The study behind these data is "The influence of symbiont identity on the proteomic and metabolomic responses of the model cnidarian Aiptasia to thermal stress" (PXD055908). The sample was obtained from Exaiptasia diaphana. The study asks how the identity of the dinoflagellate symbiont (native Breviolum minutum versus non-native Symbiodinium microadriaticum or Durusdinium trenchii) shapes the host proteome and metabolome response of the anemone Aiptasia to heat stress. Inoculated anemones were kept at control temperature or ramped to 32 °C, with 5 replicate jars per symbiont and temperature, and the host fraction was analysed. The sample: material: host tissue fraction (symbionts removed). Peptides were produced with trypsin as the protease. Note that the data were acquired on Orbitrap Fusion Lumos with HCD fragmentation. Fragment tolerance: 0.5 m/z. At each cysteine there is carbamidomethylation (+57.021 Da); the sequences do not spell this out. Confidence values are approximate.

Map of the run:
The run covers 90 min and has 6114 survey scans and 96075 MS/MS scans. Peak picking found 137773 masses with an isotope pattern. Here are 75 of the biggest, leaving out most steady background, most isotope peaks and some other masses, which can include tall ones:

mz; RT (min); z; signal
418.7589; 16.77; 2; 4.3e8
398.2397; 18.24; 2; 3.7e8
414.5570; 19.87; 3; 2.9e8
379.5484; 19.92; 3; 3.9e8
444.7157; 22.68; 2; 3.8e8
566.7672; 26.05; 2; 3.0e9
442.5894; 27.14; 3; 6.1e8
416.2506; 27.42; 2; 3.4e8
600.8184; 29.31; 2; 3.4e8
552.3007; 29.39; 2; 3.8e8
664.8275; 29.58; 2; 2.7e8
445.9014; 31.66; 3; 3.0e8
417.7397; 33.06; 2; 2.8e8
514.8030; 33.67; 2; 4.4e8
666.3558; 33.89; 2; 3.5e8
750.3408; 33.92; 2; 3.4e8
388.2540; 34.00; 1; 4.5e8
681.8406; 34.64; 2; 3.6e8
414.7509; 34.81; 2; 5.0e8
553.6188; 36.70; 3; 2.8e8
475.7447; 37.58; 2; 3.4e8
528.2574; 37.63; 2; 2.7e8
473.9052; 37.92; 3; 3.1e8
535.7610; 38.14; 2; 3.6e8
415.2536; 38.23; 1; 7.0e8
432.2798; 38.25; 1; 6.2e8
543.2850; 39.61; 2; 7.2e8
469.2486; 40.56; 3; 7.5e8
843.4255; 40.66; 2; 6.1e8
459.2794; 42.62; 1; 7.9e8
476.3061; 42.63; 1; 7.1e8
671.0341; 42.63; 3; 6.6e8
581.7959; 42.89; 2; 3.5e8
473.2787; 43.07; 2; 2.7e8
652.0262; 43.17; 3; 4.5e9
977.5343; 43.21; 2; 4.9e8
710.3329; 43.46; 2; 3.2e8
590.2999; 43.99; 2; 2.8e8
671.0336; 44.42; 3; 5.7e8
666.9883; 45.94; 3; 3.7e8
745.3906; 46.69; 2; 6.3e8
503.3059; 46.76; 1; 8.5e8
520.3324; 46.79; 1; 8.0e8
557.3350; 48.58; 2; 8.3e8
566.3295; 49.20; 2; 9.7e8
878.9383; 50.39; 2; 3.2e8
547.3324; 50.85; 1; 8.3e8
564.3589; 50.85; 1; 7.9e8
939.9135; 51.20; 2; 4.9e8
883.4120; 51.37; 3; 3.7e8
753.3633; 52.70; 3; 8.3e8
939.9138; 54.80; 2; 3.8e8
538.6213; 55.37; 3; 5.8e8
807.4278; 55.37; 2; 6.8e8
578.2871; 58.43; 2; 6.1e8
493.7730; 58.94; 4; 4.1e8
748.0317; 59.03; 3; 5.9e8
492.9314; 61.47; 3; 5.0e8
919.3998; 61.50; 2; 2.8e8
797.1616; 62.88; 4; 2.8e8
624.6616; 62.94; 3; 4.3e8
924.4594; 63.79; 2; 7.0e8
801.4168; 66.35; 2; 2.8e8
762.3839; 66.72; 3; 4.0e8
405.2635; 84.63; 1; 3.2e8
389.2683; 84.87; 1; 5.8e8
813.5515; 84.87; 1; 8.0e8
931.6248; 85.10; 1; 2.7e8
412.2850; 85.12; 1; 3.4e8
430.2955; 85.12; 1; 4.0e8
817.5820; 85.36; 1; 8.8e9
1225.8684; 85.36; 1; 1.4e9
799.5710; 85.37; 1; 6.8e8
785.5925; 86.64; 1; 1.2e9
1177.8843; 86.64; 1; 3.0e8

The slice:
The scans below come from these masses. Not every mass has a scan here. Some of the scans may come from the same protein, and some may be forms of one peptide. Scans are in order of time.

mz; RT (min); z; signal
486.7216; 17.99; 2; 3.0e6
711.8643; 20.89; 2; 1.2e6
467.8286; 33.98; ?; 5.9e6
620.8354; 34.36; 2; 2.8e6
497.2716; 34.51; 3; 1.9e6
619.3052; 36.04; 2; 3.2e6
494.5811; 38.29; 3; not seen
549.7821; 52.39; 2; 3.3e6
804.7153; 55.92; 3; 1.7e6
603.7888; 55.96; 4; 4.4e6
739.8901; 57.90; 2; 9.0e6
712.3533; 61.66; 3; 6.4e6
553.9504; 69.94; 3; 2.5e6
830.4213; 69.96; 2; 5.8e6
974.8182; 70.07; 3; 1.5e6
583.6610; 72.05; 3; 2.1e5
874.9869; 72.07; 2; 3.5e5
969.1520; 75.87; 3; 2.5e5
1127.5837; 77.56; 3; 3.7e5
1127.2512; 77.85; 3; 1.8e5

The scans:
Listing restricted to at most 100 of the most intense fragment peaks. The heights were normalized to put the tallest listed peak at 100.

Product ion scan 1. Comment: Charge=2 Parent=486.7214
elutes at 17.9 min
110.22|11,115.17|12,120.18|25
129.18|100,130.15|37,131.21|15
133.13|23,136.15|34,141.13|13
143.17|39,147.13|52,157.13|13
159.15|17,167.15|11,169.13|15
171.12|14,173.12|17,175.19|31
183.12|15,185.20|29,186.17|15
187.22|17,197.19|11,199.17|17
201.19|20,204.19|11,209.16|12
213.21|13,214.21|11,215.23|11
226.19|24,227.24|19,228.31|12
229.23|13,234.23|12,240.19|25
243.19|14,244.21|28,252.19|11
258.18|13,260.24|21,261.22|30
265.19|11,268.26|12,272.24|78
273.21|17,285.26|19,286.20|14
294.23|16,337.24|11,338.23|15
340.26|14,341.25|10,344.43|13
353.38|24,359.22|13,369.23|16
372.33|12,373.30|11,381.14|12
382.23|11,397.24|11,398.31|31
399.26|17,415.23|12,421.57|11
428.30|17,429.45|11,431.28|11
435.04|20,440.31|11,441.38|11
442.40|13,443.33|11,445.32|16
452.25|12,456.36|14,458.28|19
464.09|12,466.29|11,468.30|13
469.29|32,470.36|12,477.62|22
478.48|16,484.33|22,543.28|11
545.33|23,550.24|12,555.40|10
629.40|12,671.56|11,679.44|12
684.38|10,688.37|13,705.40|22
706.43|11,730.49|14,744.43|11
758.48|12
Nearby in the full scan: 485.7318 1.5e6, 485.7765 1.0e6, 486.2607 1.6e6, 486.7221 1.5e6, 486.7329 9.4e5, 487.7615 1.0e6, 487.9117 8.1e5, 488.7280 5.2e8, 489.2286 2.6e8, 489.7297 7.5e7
What each peak is: nothing assigned
Assignment: unassigned

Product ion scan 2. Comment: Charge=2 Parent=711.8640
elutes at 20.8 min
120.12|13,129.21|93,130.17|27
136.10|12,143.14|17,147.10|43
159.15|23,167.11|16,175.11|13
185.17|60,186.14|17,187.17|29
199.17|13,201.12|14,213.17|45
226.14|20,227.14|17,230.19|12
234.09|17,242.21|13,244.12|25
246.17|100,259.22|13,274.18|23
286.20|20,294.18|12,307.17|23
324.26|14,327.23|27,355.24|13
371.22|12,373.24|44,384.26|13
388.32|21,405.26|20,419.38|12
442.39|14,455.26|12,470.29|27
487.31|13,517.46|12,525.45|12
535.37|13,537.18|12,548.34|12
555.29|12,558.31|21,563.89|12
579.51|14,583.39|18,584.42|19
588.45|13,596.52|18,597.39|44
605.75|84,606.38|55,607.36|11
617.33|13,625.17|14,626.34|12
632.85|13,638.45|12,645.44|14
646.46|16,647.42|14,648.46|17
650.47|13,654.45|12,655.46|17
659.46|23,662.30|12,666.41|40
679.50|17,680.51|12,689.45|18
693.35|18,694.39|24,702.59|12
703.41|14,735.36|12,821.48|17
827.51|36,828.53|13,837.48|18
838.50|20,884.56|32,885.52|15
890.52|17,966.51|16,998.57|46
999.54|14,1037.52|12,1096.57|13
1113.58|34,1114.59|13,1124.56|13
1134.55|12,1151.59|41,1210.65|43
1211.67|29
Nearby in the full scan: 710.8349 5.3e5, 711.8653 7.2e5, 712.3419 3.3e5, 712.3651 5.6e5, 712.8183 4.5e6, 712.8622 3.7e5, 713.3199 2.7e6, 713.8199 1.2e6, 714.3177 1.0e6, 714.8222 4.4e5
What each peak is: 129.21 [y1-H2O+], 147.10 [y1+], 185.17 [a2+], 213.17 [b2+], 259.22 [y2-NH3+], 355.24 [y3-H2O+], 373.24 [y3+], 470.29 [y4-NH3+], 487.31 [y4+], 558.31 [y5+], 596.52 [b6+], 605.75 [y12++], 659.46 [y6+], 693.35 [b7+], 827.51 [y8+], 828.53 [y8+ 13C], 884.56 [y9+], 885.52 [y9+ 13C], 998.57 [y10+], 999.54 [y10+ 13C], 1096.57 [y11-NH3+], 1113.58 [y11+], 1114.59 [y11+ 13C], 1210.65 [y12+], 1211.67 [y12+ 13C]
Assignment: VIPDNGPATANPEK, very high

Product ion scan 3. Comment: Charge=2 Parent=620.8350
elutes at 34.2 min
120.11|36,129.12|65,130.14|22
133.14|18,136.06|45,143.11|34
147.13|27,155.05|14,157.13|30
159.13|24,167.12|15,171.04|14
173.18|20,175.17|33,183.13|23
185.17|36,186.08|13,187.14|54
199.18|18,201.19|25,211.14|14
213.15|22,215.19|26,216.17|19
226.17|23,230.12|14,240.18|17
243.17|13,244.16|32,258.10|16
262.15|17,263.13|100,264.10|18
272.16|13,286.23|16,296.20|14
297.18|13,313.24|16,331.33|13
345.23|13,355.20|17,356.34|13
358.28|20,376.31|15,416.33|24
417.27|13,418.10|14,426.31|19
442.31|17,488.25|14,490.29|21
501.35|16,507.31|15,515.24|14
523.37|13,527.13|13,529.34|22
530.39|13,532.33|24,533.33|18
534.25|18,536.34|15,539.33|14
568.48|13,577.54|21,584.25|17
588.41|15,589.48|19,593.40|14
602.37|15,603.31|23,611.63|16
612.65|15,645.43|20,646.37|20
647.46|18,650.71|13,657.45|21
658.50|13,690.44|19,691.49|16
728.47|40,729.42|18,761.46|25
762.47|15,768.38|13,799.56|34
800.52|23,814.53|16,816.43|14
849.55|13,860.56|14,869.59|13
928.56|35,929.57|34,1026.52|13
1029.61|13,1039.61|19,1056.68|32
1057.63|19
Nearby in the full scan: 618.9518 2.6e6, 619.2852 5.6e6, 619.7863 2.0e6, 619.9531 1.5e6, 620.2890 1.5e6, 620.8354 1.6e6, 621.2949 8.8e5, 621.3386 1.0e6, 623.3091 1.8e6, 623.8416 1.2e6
What each peak is: 157.13 [a2+], 167.12 [b2-H2O+], 175.17 [y1+], 185.17 [b2+], 215.19 [y2-NH3+], 296.20 [b3-NH3+], 313.24 [b3+], 345.23 [y3+], 416.33 [y4+], 442.31 [b4+], 529.34 [y5+], 577.54 [y11++], 584.25 [b6+], 657.45 [y6+], 728.47 [y7+], 729.42 [y7+ 13C], 799.56 [y8+], 928.56 [y9+], 1039.61 [y10-NH3+], 1056.68 [y10+], 1057.63 [y10+ 13C]
Assignment: SPQEAAQLALGR, very high

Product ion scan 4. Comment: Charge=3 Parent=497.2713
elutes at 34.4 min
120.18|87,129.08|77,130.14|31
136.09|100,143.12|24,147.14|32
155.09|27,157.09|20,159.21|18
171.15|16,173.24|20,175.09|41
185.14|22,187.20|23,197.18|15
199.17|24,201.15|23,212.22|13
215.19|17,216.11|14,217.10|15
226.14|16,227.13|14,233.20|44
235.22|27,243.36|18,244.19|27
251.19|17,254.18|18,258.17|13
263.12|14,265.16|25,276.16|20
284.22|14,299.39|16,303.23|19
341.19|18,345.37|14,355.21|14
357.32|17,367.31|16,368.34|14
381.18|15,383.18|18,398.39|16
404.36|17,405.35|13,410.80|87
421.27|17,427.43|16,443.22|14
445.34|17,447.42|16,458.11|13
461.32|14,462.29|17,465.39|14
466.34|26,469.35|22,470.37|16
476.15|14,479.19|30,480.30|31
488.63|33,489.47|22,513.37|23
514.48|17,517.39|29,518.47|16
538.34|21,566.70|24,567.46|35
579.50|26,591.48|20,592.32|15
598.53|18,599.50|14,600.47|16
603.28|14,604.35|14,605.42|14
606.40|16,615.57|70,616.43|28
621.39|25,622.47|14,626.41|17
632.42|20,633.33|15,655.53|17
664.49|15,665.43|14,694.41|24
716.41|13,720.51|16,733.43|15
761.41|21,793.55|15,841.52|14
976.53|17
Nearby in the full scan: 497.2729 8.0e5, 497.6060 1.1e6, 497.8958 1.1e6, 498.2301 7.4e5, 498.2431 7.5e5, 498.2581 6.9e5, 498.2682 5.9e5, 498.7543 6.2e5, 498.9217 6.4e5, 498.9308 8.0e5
What each peak is: 120.18 [imm(F)], 175.09 [y1+], 233.20 [a2+], 276.16 [y2+], 381.18 [y6++], 404.36 [y3+], 410.80 [y11+++], 445.34 [y7++], 488.63 [y8++], 517.39 [y4+], 538.34 [y9++], 615.57 [y11++], 632.42 [y5+], 761.41 [y6+], 976.53 [y8+]
Assignment: LFPGVSKEDLQTR, very high

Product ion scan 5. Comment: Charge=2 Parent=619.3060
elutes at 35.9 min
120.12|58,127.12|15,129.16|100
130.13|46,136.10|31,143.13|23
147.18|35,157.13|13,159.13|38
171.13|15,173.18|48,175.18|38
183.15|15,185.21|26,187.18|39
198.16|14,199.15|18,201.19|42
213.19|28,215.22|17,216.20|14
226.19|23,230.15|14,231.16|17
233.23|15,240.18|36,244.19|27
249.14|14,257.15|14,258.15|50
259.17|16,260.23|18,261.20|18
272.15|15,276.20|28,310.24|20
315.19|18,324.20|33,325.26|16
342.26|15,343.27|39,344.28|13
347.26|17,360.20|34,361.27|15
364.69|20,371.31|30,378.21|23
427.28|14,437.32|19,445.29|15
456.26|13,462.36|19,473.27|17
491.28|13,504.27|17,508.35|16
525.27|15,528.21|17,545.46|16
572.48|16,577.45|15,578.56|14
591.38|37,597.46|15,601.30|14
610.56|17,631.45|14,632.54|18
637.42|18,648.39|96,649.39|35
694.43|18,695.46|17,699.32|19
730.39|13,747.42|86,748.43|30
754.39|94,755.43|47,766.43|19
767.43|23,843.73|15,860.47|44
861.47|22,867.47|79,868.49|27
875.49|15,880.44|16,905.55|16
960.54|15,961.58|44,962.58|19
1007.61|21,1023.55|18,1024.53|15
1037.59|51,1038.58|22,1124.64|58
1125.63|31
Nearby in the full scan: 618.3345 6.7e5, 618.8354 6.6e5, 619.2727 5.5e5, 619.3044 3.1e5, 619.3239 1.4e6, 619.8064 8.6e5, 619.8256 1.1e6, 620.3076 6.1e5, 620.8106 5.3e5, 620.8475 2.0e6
What each peak is: 120.12 [imm(F)], 157.13 [y1-H2O+], 175.18 [y1+], 213.19 [b2-H2O+], 231.16 [b2+], 276.20 [y2+], 347.26 [y3+], 360.20 [b3-H2O+], 378.21 [b3+], 445.29 [y4-NH3+], 462.36 [y4+], 473.27 [b4-H2O+], 491.28 [b4+], 504.27 [y9++], 591.38 [y5+], 610.56 [p-H2O++], 648.39 [y6+], 649.39 [y6+ 13C], 730.39 [y7-NH3+], 747.42 [y7+], 748.43 [y7+ 13C], 860.47 [y8+], 861.47 [y8+ 13C], 1007.61 [y9+]
Assignment: ETFLVGEDATR, very high

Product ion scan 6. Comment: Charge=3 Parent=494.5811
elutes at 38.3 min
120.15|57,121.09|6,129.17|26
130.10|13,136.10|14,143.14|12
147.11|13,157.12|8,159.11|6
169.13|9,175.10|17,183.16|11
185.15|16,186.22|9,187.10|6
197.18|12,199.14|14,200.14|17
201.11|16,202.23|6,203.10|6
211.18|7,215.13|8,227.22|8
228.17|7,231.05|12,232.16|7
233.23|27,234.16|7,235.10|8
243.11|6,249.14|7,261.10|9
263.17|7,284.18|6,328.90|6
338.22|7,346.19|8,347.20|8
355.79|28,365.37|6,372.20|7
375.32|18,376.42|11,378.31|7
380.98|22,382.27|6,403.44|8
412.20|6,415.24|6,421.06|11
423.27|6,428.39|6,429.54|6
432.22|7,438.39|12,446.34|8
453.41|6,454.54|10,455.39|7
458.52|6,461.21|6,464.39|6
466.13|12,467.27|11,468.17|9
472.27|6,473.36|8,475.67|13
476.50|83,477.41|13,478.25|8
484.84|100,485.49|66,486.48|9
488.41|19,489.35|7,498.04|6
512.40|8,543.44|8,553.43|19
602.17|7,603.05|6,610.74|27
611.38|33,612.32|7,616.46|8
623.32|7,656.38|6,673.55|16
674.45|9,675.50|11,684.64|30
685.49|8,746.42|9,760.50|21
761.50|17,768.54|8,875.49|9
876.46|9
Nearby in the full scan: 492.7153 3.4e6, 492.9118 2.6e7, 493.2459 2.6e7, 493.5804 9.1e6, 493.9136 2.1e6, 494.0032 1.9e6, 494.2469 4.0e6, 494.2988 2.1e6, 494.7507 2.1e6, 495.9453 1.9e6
What each peak is: 120.15 [imm(F)], 175.10 [y1+], 233.23 [a2+], 375.32 [y3+], 380.98 [y7++], 438.39 [y8++], 488.41 [y4+], 489.35 [y4+ 13C], 553.43 [y10++], 616.46 [y5+], 673.55 [y6+], 674.45 [y6+ 13C], 684.64 [y12++], 760.50 [y7+], 875.49 [y8+]
Assignment: LFDDDDSGKISIR with an M+1 precursor, very high

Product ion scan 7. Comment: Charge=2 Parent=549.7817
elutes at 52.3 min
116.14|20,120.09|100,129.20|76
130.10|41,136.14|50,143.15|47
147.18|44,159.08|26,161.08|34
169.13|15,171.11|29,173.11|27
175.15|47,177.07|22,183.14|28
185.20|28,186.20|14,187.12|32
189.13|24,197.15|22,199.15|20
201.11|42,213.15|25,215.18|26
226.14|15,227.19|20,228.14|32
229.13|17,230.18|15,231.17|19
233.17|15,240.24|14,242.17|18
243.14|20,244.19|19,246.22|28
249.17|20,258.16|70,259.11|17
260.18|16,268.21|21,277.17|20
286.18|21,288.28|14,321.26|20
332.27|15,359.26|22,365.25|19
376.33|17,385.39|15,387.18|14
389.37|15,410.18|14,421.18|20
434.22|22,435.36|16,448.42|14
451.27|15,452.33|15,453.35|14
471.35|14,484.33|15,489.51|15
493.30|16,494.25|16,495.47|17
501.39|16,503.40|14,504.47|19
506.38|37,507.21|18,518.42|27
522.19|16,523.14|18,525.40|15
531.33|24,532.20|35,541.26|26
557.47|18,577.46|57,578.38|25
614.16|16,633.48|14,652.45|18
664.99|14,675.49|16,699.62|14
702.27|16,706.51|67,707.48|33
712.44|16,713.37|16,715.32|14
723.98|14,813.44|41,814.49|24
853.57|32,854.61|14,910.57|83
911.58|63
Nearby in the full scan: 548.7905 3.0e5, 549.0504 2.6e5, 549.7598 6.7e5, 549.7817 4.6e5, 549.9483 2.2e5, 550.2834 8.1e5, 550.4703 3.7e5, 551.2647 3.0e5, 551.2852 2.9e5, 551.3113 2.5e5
What each peak is: 120.09 [imm(F)], 161.08 [a2+], 171.11 [b2-H2O+], 175.15 [y1+], 189.13 [b2+], 228.14 [b3-H2O+ or y2-H2O+], 246.22 [b3+ or y2+], 359.26 [y3+], 365.25 [a4+], 506.38 [y4+], 577.46 [y5+], 578.38 [y5+ 13C], 706.51 [y6+], 707.48 [y6+ 13C], 853.57 [y7+], 854.61 [y7+ 13C], 910.57 [y8+]
Assignment: STGFEAFLAR, very high

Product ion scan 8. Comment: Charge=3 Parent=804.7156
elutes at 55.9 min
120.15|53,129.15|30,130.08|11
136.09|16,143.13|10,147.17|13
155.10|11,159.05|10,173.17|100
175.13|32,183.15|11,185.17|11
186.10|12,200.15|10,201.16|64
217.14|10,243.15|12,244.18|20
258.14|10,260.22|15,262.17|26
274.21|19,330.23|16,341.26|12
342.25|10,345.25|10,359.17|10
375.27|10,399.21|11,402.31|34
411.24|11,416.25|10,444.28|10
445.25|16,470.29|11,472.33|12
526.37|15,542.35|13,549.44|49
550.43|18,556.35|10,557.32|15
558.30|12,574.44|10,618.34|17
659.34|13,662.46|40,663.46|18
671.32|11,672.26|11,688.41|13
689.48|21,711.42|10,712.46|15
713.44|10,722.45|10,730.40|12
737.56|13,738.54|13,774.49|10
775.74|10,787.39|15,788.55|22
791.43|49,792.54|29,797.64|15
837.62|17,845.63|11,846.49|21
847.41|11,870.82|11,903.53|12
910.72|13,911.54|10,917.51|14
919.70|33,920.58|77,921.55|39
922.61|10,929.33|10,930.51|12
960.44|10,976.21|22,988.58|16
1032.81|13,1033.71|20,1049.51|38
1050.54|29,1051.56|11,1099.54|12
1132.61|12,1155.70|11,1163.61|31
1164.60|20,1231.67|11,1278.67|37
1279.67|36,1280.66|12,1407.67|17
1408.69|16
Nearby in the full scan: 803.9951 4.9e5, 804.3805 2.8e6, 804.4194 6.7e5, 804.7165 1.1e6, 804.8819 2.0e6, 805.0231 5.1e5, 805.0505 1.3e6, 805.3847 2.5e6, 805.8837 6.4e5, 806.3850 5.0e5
What each peak is: 120.15 [imm(F)], 129.15 [y1-H2O+], 136.09 [imm(Y)], 147.17 [y1+], 173.17 [a2+], 183.15 [b2-H2O+], 201.16 [b2+], 243.15 [y2-NH3+], 260.22 [y2+], 330.23 [b3-H2O+], 444.28 [b4-H2O+], 526.37 [y4+], 557.32 [b5-H2O+], 671.32 [y5-H2O+ or y11-H2O++], 689.48 [y5+], 722.45 [b6+], 787.39 [y6-NH3+], 788.55 [y13++], 917.51 [y7+], 919.70 [y15++], 976.21 [y16++], 988.58 [y8+], 1099.54 [y9-NH3+], 1231.67 [y10+]
Assignment: EAFNLFDTDKDQAIDYHELK, very high

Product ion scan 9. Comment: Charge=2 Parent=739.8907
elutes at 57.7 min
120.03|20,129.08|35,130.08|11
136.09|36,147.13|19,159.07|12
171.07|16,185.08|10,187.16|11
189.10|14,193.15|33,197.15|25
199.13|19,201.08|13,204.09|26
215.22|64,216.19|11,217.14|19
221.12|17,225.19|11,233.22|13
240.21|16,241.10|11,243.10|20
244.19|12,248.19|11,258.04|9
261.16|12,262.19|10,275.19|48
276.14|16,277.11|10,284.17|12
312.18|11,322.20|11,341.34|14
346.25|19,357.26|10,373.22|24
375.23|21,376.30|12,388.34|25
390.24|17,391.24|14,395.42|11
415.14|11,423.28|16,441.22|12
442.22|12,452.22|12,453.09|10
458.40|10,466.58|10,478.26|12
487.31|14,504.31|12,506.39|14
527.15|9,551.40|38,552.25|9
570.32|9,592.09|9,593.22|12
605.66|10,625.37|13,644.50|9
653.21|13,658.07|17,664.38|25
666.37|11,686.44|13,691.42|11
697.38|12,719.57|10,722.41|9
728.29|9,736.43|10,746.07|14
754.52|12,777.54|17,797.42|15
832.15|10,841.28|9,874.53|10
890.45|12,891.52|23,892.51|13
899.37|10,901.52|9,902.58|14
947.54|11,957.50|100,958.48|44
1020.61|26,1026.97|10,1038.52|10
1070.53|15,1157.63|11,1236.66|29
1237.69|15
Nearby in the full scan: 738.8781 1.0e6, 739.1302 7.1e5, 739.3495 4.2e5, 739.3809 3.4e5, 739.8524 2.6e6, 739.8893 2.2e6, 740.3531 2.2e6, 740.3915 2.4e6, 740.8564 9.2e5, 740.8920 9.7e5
What each peak is: 129.08 [y1-H2O+], 136.09 [imm(Y)], 147.13 [y1+], 187.16 [y2-NH3+], 204.09 [y2+], 215.22 [a2+], 225.19 [b2-H2O+], 243.10 [b2+], 275.19 [y3+], 312.18 [b3-H2O+], 388.34 [y4+], 441.22 [b4-H2O+], 551.40 [y5+], 552.25 [y5+ 13C], 570.32 [b5-H2O+], 664.38 [y6+], 777.54 [y7+], 797.42 [b7-H2O+], 874.53 [y8-NH3+], 891.52 [y8+], 892.51 [y8+ 13C], 1020.61 [y9+], 1236.66 [y11+], 1237.69 [y11+ 13C]
Assignment: ELSEENLLYIAGK, very high

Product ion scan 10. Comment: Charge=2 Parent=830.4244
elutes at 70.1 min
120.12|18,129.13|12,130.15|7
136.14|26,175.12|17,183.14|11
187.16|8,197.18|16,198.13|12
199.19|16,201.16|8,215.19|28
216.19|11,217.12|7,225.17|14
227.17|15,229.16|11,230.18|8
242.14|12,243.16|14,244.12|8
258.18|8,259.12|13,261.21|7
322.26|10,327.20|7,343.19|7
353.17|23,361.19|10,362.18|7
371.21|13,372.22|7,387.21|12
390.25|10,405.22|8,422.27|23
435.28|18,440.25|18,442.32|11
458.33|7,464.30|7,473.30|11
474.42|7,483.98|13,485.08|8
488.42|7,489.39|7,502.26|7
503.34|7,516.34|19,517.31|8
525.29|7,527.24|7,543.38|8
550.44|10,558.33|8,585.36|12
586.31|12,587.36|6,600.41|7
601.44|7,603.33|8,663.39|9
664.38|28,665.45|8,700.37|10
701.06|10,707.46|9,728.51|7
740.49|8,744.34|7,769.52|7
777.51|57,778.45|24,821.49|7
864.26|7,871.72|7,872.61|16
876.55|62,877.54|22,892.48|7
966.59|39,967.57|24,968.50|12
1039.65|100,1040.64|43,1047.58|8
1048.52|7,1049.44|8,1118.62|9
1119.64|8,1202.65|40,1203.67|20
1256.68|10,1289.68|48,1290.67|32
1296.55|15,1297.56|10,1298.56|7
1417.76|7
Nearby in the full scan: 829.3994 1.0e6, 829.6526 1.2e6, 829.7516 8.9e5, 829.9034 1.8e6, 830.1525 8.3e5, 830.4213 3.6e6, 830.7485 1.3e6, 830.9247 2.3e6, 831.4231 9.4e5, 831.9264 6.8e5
What each peak is: 120.12 [imm(F)], 136.14 [imm(Y)], 175.12 [y1+], 215.19 [a2+], 225.17 [b2-H2O+], 243.16 [b2+], 322.26 [y2+], 343.19 [a3+], 353.17 [b3-H2O+], 371.21 [b3+], 435.28 [y3+], 440.25 [b4-H2O+], 458.33 [b4+], 550.44 [y4+], 603.33 [b5-H2O+], 664.38 [y5+], 665.45 [y5+ 13C], 777.51 [y6+], 778.45 [y6+ 13C], 821.49 [p-H2O++], 876.55 [y7+], 877.54 [y7+ 13C], 1039.65 [y8+], 1040.64 [y8+ 13C], 1202.65 [y9+], 1203.67 [y9+ 13C], 1289.68 [y10+], 1290.67 [y10+ 13C], 1417.76 [y11+]
Assignment: ELQSYYVLNDLFR, very high

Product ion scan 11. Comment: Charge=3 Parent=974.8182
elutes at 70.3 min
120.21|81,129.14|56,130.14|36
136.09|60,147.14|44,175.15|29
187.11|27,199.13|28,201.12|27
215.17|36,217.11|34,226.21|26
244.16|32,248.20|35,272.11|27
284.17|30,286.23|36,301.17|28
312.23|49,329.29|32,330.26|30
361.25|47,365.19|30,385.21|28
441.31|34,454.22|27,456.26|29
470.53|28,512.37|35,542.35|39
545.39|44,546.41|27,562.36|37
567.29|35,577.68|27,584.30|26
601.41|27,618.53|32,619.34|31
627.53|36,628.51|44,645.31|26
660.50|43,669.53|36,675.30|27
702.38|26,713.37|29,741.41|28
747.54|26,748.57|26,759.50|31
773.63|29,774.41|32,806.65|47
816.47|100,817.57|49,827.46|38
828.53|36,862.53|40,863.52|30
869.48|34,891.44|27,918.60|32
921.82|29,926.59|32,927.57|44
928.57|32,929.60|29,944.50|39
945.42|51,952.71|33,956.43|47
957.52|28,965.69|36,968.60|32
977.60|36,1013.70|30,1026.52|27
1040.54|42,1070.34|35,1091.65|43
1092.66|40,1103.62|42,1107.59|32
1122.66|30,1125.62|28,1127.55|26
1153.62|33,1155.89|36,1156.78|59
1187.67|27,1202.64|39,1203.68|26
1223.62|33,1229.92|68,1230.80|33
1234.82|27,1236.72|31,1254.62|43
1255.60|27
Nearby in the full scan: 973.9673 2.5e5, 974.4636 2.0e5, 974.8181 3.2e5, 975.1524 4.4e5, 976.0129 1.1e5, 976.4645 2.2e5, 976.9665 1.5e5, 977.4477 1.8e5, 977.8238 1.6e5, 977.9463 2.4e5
What each peak is: 120.21 [imm(F)], 129.14 [y1-H2O+], 136.09 [imm(Y)], 147.14 [y1+], 215.17 [a2+], 248.20 [y2+], 361.25 [y3+], 456.26 [y4-H2O+], 545.39 [y5+], 562.36 [b4+], 660.50 [y6+], 741.41 [y7-H2O+], 759.50 [y7+], 816.47 [y8+], 817.57 [y8+ 13C], 944.50 [y9+], 968.60 [p-H2O+++], 1040.54 [b8+], 1091.65 [y10+], 1122.66 [b19-H2O++], 1125.62 [a9+], 1153.62 [b9+], 1254.62 [b10+], 1255.60 [b10+ 13C]
Assignment: ELYRPFSM[+15.9949]LTFEGDQFQGVDAIITK with an M+1 precursor, very high

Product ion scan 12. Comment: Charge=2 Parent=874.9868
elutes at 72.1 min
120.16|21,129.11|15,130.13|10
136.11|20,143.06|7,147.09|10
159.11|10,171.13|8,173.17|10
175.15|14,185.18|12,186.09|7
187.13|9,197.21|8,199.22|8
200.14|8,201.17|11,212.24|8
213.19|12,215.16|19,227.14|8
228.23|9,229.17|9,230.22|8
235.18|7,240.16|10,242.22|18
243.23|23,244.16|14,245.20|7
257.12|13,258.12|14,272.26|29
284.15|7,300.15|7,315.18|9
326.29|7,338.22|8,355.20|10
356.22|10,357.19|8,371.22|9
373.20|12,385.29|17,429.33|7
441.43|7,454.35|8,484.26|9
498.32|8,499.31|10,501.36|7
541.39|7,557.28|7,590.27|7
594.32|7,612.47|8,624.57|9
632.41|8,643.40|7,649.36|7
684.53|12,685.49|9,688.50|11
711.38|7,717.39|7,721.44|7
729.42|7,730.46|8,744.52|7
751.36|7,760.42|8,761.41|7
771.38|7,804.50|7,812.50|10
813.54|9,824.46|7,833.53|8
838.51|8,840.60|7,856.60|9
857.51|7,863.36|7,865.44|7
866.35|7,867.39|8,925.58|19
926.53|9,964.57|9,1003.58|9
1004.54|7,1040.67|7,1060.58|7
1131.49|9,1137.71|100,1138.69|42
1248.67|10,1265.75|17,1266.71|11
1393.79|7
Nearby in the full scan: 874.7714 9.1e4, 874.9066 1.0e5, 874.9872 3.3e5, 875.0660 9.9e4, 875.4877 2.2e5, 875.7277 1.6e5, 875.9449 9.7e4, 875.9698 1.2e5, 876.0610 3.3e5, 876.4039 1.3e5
What each peak is: 159.11 [imm(W)], 175.15 [y1+], 215.16 [a2+], 243.23 [b2+], 272.26 [y2+], 338.22 [b3-H2O+], 356.22 [b3+], 385.29 [y3+], 484.26 [b4+], 498.32 [y4+], 594.32 [b5-H2O+], 612.47 [b5+], 684.53 [y5+], 812.50 [y6+], 824.46 [b7+], 925.58 [y7+], 926.53 [y7+ 13C], 1040.67 [y8+], 1137.71 [y9+], 1138.69 [y9+ 13C], 1265.75 [y10+], 1266.71 [y10+ 13C], 1393.79 [y11+]
Assignment: ELIQQPDLQWLIPR, very high

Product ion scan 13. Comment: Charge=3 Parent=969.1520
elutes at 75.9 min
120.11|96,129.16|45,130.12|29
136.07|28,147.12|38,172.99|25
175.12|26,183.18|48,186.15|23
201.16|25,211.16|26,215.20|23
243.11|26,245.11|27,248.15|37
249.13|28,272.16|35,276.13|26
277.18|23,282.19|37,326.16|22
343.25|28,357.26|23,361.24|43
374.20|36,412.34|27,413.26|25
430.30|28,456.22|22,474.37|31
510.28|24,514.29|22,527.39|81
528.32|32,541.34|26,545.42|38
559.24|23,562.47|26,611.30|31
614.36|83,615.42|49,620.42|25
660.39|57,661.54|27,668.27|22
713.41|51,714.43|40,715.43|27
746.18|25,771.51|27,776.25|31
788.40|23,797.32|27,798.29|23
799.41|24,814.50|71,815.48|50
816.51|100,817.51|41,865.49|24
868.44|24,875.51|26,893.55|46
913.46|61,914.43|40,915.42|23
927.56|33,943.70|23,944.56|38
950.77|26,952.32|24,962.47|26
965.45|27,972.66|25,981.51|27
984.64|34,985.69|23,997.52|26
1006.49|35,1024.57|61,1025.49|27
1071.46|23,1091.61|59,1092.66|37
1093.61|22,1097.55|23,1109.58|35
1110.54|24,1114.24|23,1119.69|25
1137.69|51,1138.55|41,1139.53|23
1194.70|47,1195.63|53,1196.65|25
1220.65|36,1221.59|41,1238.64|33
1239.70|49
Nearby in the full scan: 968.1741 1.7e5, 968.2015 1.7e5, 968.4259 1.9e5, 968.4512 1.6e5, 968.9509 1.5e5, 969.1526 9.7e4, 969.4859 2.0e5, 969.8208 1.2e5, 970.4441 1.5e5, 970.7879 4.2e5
What each peak is: 120.11 [imm(F)], 129.16 [y1-H2O+], 136.07 [imm(Y)], 147.12 [y1+], 215.20 [a2+], 243.11 [b2+], 248.15 [y2+], 343.25 [y3-H2O+], 361.24 [y3+], 474.37 [y4+], 545.42 [y5+], 660.39 [y6+], 661.54 [y6+ 13C], 788.40 [b6-H2O+], 816.51 [y8+], 817.51 [y8+ 13C], 865.49 [a7+], 875.51 [b7-H2O+], 893.55 [b7+], 944.56 [y9+], 972.66 [b16-H2O++], 981.51 [b16++], 1024.57 [b8+], 1025.49 [b8+ 13C], 1091.61 [y10+], 1092.66 [y10+ 13C], 1119.69 [b9-H2O+], 1137.69 [b9+], 1138.55 [b9+ 13C], 1220.65 [b10-H2O+], 1238.64 [b10+]
Assignment: ELYRPFSMLTFEGDQFQGVDAIITK, very high

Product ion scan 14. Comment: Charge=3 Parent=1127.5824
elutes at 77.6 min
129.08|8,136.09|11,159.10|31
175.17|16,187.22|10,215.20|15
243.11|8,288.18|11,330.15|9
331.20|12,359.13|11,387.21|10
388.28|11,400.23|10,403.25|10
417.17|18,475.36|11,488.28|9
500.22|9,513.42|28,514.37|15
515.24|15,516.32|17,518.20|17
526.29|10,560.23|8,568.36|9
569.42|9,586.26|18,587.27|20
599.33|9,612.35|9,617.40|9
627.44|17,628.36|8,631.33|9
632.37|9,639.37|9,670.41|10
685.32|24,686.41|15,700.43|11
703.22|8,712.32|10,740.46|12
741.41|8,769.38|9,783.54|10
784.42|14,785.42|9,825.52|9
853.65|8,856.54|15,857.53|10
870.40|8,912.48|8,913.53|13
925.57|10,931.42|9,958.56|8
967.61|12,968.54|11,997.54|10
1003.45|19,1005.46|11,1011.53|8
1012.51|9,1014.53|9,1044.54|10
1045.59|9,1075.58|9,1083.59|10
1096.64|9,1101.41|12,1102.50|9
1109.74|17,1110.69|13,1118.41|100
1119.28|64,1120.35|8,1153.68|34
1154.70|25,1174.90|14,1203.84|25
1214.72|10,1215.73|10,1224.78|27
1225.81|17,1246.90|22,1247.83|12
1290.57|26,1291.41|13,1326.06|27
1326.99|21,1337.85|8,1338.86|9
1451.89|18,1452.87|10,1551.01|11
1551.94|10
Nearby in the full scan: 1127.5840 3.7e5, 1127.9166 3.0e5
What each peak is: 159.10 [imm(W)], 175.17 [y1+], 187.22 [a2+], 215.20 [b2+], 488.28 [a4+ or b9++], 513.42 [y4+], 516.32 [b4+], 627.44 [y5+], 628.36 [y5+ 13C], 631.33 [b5+], 740.46 [y6+], 825.52 [y15++], 853.65 [y7+], 967.61 [y8+], 1014.53 [b10-H2O+], 1096.64 [y9+], 1118.41 [y20++], 1153.68 [y10+], 1154.70 [y10+ 13C], 1174.90 [y21++], 1224.78 [y11+], 1225.81 [y11+ 13C], 1246.90 [y23++], 1290.57 [y24++], 1326.06 [y25++], 1337.85 [y12+], 1451.89 [y13+], 1452.87 [y13+ 13C], 1551.01 [y14+], 1551.94 [y14+ 13C]
Assignment: ITWDDVASSGLPECQAVVNLAGENILNPLKR with an M+1 precursor, moderate or ITWDDVASSGLPECQ[+0.9840]AVVNLAGENILNPLKR, very low or ITWDDVASSGLPECQAVVN[+0.9840]LAGENILNPLKR, very low
The extra dalton could be deamidation or an isotope peak.

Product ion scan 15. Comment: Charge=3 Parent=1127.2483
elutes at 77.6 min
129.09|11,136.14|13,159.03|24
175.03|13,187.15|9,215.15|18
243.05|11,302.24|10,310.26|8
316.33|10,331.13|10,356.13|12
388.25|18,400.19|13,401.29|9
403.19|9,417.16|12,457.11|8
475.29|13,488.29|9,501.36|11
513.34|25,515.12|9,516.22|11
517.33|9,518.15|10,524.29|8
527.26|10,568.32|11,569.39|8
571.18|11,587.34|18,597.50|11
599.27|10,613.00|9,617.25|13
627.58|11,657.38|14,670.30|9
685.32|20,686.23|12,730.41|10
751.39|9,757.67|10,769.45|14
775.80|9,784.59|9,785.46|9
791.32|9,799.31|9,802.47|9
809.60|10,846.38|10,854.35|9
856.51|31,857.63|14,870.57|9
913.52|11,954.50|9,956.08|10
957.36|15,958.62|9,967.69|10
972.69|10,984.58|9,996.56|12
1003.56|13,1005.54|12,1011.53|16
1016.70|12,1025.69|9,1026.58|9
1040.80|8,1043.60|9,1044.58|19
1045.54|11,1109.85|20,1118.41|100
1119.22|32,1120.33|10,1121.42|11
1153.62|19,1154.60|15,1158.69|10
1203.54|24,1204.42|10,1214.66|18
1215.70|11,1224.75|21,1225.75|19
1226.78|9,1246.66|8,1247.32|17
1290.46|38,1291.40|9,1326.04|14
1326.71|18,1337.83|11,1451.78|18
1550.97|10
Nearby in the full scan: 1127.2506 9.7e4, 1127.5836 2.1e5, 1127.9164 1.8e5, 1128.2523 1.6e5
What each peak is: 159.03 [imm(W)], 175.03 [y1+], 187.15 [a2+], 215.15 [b2+], 488.29 [a4+ or b9++], 513.34 [y4+], 516.22 [b4+], 730.41 [b6+], 967.69 [y8+], 1005.54 [y18++], 1118.41 [y20++], 1121.42 [p-H2O+++], 1153.62 [y10+], 1154.60 [y10+ 13C], 1224.75 [y11+], 1225.75 [y11+ 13C], 1246.66 [y23++], 1290.46 [y24++], 1326.04 [y25++], 1337.83 [y12+], 1451.78 [y13+], 1550.97 [y14+]
Assignment: ITWDDVASSGLPECQAVVNLAGENILNPLKR, very high

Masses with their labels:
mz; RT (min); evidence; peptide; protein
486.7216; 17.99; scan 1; unlabelled; -
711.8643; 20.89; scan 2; VIPDNGPATANPEK; 2-oxoglutarate dehydrogenase complex component E1 (A0A913WWV5)
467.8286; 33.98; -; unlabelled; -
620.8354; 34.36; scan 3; SPQEAAQLALGR; N(4)-(beta-N-acetylglucosaminyl)-L-asparaginase (A0A913WSI0)
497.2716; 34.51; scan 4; LFPGVSKEDLQTR; Signal transducer and activator of transcription (A0A913WWE9)
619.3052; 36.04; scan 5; ETFLVGEDATR; N(4)-(beta-N-acetylglucosaminyl)-L-asparaginase (A0A913WSI0)
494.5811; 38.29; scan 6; LFDDDDSGKISIR with an M+1 precursor; EF-hand domain-containing protein (A0A913X5Q3)
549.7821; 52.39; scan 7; STGFEAFLAR; 2-oxoglutarate dehydrogenase complex component E1 (A0A913WWV5)
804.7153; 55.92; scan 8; EAFNLFDTDKDQAIDYHELK; EF-hand domain-containing protein (A0A913X5Q3)
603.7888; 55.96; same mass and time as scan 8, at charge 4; EAFNLFDTDKDQAIDYHELK; EF-hand domain-containing protein (A0A913X5Q3)
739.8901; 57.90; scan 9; ELSEENLLYIAGK; Signal transducer and activator of transcription (A0A913WWE9)
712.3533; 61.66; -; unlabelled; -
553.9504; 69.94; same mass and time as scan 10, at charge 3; ELQSYYVLNDLFR; Nuclear transport factor 2 (A0A913X0W8)
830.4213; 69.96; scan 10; ELQSYYVLNDLFR; Nuclear transport factor 2 (A0A913X0W8)
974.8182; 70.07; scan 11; ELYRPFSM[+15.9949]LTFEGDQFQGVDAIITK with an M+1 precursor; Nuclear transport factor 2 (A0A913X0W8)
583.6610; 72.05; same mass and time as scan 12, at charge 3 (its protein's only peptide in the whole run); ELIQQPDLQWLIPR; RZ-type domain-containing protein (A0A913X473) (rests on one peptide)
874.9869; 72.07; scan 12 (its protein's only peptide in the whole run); ELIQQPDLQWLIPR; RZ-type domain-containing protein (A0A913X473) (rests on one peptide)
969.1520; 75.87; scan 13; ELYRPFSMLTFEGDQFQGVDAIITK; Nuclear transport factor 2 (A0A913X0W8)
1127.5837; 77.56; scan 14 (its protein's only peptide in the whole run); ITWDDVASSGLPECQAVVNLAGENILNPLKR with an M+1 precursor (uncertain); Epimerase family protein SDR39U1 (A0A913XZ81) (rests on one peptide)
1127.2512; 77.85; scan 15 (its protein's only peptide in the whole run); ITWDDVASSGLPECQAVVNLAGENILNPLKR; Epimerase family protein SDR39U1 (A0A913XZ81) (rests on one peptide)

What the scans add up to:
- Scans 2 and 7: 2 peptides of 2-oxoglutarate dehydrogenase complex component E1 (A0A913WWV5). These scans cover residues 248-257 and 869-882 of its 1000 residues.
- Scans 3 and 5: 2 peptides of N(4)-(beta-N-acetylglucosaminyl)-L-asparaginase (A0A913WSI0). These scans cover residues 133-143 and 291-302 of its 357 residues.
- Scans 4 and 9: 2 peptides of Signal transducer and activator of transcription (A0A913WWE9). These scans cover residues 333-358 of its 613 residues.
- Scans 6 and 8: 2 peptides of EF-hand domain-containing protein (A0A913X5Q3). These scans cover residues 33-52 and 110-122 of its 168 residues.
- Scans 10, 11 and 13: 2 peptides of Nuclear transport factor 2 (A0A913X0W8). These scans cover residues 29-53 and 109-121 of its 127 residues.